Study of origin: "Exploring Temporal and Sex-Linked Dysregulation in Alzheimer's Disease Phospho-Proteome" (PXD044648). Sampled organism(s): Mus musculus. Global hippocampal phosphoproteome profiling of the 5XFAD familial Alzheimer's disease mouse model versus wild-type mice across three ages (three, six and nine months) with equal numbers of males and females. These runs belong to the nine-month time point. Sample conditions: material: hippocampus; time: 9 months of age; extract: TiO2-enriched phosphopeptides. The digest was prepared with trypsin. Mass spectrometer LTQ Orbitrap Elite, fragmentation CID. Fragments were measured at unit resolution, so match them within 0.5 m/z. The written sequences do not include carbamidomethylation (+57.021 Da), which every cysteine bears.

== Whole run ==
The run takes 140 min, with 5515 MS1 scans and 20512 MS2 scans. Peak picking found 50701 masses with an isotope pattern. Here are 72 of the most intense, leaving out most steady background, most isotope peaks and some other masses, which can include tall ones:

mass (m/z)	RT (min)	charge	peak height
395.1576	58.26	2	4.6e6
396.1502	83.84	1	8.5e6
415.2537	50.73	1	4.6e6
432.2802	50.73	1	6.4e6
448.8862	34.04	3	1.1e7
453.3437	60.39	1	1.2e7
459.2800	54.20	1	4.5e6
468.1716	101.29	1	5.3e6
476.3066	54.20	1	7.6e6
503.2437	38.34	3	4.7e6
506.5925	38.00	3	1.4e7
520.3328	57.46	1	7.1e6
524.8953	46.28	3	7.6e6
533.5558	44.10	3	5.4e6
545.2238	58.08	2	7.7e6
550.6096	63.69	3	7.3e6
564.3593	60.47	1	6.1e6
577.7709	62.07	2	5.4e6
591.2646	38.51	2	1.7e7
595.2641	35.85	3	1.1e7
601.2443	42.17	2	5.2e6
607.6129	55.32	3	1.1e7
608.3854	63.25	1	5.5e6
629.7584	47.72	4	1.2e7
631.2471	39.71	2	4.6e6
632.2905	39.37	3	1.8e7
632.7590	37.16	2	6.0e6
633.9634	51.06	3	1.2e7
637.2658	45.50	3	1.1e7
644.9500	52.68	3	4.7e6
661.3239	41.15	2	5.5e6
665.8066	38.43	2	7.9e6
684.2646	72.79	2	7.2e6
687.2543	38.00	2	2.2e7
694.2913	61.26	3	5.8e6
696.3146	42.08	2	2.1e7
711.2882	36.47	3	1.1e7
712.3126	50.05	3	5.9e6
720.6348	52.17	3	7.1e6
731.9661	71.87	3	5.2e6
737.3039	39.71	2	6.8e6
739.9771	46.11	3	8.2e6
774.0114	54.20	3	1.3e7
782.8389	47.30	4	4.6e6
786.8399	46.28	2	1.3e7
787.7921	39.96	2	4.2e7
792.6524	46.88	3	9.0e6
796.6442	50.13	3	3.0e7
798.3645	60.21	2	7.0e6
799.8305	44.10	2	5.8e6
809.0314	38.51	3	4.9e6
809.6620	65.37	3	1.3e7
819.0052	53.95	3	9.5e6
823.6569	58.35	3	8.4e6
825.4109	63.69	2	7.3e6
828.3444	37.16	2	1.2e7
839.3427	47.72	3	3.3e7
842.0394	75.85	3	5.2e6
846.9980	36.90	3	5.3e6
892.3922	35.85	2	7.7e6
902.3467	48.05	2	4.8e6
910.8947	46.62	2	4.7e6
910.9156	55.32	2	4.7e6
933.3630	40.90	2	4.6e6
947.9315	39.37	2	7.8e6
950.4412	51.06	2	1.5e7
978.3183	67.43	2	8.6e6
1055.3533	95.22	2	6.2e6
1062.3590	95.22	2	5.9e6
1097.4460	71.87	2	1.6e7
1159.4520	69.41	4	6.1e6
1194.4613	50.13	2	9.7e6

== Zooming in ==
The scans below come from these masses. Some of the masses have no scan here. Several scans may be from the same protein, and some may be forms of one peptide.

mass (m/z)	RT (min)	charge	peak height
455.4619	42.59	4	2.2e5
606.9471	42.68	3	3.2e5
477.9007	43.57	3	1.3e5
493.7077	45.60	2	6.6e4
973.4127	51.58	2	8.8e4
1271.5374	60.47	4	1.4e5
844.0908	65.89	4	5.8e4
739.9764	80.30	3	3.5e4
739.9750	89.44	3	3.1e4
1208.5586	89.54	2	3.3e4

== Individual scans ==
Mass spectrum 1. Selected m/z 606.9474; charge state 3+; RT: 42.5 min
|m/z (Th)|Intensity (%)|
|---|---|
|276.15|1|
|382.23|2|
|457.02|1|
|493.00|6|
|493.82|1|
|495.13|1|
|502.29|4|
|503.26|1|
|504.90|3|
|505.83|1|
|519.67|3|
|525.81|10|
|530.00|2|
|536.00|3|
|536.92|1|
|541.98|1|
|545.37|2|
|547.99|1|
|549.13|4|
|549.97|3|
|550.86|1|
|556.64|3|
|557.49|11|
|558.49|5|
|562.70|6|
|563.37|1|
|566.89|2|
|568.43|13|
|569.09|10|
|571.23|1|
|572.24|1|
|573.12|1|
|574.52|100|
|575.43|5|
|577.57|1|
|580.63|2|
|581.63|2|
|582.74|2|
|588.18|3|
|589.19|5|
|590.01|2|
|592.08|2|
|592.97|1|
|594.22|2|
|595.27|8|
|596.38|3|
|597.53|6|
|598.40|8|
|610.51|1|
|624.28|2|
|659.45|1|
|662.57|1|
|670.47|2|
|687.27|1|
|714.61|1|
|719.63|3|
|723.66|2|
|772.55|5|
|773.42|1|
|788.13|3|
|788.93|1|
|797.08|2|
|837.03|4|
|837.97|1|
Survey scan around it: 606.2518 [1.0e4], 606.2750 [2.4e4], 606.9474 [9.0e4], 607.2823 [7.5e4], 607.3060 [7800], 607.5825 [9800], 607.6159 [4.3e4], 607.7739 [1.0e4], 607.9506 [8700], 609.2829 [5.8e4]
Identified fragments:
574.52 precursor-H3PO4^3
569.09 b9^2
525.81 y12^3 or b13-H3PO4^3
598.40 y9^2
772.55 b12^2
837.03 b13^2
502.29 y4
504.90 b8^2
624.28 b5
503.26 y4 iso1
Proposed peptide: DEHLELRDKT(ph)PEEK
Match confidence: 0.99
Competing matches: none in contention

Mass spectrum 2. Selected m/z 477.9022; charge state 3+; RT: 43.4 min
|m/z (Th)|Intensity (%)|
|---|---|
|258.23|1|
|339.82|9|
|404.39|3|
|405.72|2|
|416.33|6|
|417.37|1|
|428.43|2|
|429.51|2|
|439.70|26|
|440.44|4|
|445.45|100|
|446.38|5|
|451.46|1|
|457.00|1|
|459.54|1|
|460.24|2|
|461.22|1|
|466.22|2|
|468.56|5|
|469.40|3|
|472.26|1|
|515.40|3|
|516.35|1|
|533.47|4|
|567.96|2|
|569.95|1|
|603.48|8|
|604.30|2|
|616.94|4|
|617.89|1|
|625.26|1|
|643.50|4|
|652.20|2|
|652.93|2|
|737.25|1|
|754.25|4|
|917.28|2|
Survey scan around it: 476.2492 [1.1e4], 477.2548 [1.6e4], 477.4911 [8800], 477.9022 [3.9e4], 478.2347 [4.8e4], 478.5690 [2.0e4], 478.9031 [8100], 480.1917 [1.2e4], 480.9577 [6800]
Identified fragments:
445.45 precursor-H3PO4^3
339.82 y5^2
603.48 y10-H3PO4^2
416.33 y3
754.25 b6
533.47 y8^2
616.94 y9^2
515.40 y4
404.39 y6^2
567.96 y9-H3PO4^2
417.37 y3 iso1
Proposed peptide: KAS(ph)EEEYVIRK
Match confidence: 0.99
Competing matches: none in contention

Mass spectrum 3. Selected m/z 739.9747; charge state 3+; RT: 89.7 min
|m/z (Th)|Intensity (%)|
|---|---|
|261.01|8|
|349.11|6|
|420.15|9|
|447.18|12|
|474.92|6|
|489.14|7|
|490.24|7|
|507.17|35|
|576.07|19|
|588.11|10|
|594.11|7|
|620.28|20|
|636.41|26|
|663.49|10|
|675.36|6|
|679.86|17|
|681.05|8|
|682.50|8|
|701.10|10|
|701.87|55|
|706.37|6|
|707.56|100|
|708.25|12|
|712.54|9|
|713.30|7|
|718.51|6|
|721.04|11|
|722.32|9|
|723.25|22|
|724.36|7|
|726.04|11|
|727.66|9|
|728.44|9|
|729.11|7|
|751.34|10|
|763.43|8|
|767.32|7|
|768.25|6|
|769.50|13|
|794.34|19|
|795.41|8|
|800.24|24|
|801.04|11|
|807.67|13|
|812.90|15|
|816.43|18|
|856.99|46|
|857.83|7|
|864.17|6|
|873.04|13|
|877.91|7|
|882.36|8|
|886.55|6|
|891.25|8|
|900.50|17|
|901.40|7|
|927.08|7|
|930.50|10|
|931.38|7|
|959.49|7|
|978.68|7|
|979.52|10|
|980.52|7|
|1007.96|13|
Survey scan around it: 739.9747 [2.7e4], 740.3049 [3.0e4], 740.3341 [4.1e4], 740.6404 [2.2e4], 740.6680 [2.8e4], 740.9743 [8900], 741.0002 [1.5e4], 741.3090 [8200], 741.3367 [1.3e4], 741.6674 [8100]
Identified fragments:
707.56 precursor-H3PO4^3
723.25 y6
794.34 y7
812.90 y15^2 or b15-H2O^2
1007.96 b18^2
769.50 y14^2
447.18 y4
726.04 y13^2
930.50 b17-H3PO4^2
979.52 b17^2
795.41 y7 iso1
261.01 y3
594.11 b5
724.36 y6 iso1
767.32 b8-H3PO4
886.55 b16^2
Proposed peptide: S(ph)PESLSSPAMEDLAM(ox)EWGGK
Match confidence: 0.75
Competing matches: SPES(ph)LSSPAMEDLAM(ox)EWGGK (0.10)

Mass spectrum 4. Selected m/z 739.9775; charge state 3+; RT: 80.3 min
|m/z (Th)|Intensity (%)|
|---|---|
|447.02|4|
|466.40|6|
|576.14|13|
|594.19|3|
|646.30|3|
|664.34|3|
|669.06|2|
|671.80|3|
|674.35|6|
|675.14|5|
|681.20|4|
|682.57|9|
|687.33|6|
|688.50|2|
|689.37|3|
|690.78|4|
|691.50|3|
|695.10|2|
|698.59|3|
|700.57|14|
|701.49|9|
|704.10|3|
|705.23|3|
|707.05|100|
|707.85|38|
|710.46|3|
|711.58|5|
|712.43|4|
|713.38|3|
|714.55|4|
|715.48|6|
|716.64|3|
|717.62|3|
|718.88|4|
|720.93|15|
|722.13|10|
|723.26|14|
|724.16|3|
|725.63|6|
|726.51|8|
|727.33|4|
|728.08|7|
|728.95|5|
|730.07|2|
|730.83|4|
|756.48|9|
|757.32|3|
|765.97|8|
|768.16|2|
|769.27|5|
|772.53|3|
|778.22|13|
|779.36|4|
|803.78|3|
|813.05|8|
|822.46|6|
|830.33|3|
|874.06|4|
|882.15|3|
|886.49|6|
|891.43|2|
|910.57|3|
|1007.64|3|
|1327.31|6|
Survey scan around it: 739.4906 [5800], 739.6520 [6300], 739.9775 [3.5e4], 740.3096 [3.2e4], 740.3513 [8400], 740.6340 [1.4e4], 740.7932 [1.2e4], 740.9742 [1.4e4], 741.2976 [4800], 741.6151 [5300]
Identified fragments:
720.93 b13^2
778.22 y7
576.14 y5
756.48 b14^2
1327.31 b12
769.27 y14^2
447.02 y4
779.36 y7 iso1
681.20 b6
671.80 b13-H3PO4^2
594.19 b5
768.16 b7
891.43 y8
Proposed peptide: S(ph)PESLSSPAM(ox)EDLAMEWGGK
Match confidence: 0.75
Competing matches: SPES(ph)LSSPAM(ox)EDLAMEWGGK (0.10)

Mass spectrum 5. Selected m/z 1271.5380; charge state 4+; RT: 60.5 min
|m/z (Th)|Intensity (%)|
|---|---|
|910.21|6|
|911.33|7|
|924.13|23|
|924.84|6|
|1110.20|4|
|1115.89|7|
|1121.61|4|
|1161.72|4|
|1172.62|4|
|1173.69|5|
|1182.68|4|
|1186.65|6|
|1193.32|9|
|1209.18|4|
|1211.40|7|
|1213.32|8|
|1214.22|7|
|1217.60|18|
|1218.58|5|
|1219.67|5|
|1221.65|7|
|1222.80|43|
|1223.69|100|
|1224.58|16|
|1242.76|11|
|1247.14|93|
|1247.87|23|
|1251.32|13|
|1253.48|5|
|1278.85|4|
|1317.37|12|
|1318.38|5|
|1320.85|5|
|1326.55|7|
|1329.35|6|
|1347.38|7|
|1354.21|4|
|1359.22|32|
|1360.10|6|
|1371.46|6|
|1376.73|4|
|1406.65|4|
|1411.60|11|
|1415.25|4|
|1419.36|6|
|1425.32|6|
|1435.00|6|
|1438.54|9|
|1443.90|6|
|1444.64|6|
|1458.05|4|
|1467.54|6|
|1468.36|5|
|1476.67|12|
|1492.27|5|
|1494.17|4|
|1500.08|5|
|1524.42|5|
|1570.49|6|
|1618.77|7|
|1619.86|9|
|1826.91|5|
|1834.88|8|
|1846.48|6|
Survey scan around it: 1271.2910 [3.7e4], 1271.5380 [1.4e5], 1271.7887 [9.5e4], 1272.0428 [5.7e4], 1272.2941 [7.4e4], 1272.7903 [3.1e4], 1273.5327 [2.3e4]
Identified fragments: no assignments
Proposed peptide: no reliable match

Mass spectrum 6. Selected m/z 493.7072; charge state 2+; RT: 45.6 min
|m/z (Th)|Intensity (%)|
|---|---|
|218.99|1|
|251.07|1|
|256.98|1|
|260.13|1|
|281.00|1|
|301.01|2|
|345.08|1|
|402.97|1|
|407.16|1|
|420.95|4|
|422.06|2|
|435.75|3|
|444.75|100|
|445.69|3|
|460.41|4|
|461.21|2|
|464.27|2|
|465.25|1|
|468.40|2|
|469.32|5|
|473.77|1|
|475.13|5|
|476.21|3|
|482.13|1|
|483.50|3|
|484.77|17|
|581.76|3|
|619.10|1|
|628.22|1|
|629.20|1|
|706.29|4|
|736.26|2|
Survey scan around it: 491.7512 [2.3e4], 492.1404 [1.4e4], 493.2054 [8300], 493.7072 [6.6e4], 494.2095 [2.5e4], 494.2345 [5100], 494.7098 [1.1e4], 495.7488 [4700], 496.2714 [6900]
Identified fragments:
444.75 precursor-H3PO4^2
484.77 precursor-H2O^2
706.29 y6
629.20 b6-H3PO4
Proposed peptide: S(ph)LSDEDLK
Match confidence: 0.85
Competing matches: T(ph)VSEDDLK (0.10)

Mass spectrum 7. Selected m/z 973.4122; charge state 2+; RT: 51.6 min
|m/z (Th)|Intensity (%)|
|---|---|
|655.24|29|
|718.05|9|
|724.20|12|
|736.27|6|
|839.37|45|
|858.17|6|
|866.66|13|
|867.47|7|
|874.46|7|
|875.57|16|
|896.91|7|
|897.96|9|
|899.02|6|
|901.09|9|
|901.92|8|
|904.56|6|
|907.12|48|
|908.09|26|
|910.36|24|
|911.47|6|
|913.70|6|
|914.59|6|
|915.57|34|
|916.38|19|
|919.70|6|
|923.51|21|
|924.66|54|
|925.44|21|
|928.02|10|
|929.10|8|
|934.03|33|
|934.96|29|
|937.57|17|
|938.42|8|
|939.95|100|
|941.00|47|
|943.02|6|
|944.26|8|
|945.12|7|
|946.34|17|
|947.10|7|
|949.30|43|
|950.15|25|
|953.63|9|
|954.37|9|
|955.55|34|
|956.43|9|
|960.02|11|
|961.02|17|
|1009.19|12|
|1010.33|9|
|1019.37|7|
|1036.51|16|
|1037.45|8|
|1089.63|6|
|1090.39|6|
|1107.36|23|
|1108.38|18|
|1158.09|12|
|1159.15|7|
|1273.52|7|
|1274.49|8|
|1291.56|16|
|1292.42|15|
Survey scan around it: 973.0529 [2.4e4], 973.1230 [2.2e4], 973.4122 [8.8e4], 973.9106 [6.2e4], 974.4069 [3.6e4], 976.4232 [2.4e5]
Identified fragments:
924.66 precursor-H3PO4^2
839.37 y8
655.24 y6
910.36 y9
1107.36 b12
1108.38 b12 iso1
1036.51 b11
1291.56 b14
1292.42 b14 iso1
1274.49 b14-NH3
1037.45 b11 iso1
938.42 b11-H3PO4
1273.52 b14-H2O
1019.37 b11-NH3
736.27 a8
911.47 y9 iso1
Proposed peptide: LGGS(ph)PTNGNSAAPSPPESEP
Match confidence: 0.40
Competing matches: LGGSPTNGNS(ph)AAPSPPESEP (0.15); LGGSPT(ph)NGNSAAPSPPESEP (0.05)

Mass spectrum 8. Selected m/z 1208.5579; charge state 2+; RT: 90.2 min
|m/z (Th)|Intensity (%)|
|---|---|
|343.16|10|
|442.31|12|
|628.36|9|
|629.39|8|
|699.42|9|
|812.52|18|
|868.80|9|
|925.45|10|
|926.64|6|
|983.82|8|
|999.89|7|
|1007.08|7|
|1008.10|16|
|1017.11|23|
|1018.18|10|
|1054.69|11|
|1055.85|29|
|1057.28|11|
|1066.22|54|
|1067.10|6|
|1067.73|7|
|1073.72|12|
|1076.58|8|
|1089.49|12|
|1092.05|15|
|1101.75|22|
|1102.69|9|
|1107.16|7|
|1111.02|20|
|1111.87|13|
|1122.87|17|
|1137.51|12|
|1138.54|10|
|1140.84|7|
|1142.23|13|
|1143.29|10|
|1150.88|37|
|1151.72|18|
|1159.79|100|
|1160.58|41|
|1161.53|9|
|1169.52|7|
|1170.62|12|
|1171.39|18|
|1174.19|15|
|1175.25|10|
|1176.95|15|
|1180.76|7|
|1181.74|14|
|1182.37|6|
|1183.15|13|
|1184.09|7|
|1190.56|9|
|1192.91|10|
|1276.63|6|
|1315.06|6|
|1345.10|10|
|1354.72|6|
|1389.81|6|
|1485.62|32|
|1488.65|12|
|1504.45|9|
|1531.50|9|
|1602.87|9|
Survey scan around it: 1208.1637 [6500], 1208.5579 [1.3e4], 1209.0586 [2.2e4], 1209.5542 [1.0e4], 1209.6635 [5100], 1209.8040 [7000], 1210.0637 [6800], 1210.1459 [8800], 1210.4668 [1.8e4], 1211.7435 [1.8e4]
Identified fragments:
1159.79 precursor-H3PO4^2
1066.22 y20^2
812.52 y8
1122.87 y21^2
1073.72 y21-H3PO4^2
442.31 y4
1054.69 y10
343.16 y3
925.45 y9
699.42 y7
628.36 y6
926.64 y9 iso1
Proposed peptide: TALPTS(ph)GSS(ph)TGELELLAGEVPAR
Match confidence: 0.20
Competing matches: TALPTSGS(ph)S(ph)TGELELLAGEVPAR (0.15); TALPTS(ph)GSST(ph)GELELLAGEVPAR (0.10); TALPTS(ph)GS(ph)STGELELLAGEVPAR (0.10)

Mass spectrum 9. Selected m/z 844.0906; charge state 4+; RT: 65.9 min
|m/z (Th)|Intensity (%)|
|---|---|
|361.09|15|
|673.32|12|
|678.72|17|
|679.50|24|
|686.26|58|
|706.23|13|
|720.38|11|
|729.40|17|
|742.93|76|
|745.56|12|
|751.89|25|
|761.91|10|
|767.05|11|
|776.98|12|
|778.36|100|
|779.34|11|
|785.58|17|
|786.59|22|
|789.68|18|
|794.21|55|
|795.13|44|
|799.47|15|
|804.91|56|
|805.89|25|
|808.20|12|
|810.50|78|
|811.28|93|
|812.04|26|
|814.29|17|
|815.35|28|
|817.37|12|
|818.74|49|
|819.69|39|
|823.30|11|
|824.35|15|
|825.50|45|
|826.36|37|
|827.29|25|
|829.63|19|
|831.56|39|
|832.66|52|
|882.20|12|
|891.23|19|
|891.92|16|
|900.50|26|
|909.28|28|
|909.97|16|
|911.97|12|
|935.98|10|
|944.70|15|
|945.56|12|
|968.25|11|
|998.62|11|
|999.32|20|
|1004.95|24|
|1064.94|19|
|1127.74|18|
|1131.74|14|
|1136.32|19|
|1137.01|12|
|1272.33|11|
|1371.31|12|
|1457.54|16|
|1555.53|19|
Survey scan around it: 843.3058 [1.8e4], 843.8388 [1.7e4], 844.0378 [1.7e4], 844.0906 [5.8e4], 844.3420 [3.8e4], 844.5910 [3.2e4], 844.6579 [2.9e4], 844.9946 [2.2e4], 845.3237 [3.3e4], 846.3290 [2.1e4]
Identified fragments:
742.93 b13^2
686.26 b12^2
999.32 b19^2
1555.53 b14
814.29 a7
1457.54 b14-H3PO4 or b31-H3PO4^2
361.09 y4
1371.31 b12
1272.33 b11 or b27-H3PO4^2
Proposed peptide: ATEEEDS(ph)DEDAVLAPSGVTGAGTGDEGDGQAPGST at M+1
Match confidence: 0.40
Competing matches: AT(ph)EEEDSDEDAVLAPSGVTGAGTGDEGDGQAPGST at M+1 (0.15)

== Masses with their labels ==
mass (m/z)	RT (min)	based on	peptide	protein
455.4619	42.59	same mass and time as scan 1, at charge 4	DEHLELRDKT(ph)PEEK	Map1a
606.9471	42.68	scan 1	DEHLELRDKT(ph)PEEK	Map1a
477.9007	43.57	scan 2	KAS(ph)EEEYVIRK	Arhgef6
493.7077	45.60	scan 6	S(ph)LSDEDLK	Psd3
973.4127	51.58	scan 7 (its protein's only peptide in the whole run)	LGGS(ph)PTNGNSAAPSPPESEP (only a guess)	Nudt10, if the peptide is right (rests on one peptide)
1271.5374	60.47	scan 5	unknown	-
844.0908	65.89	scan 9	ATEEEDS(ph)DEDAVLAPSGVTGAGTGDEGDGQAPGST at M+1 (only a guess)	Ranbp3, if the peptide is right
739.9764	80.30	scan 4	S(ph)PESLSSPAM(ox)EDLAMEWGGK (site uncertain)	Map1a
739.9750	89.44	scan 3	S(ph)PESLSSPAMEDLAM(ox)EWGGK (site uncertain)	Map1a
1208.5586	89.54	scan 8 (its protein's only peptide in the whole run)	TALPTS(ph)GSS(ph)TGELELLAGEVPAR (only a guess)	Epn1, if the peptide is right (rests on one peptide)

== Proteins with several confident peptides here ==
- Scans 1, 3 and 4: 2 peptides of Microtubule-associated protein 1A (Map1a, Q9QYR6). These scans cover residues 1310-1329 and 1463-1476 of its 2776 residues.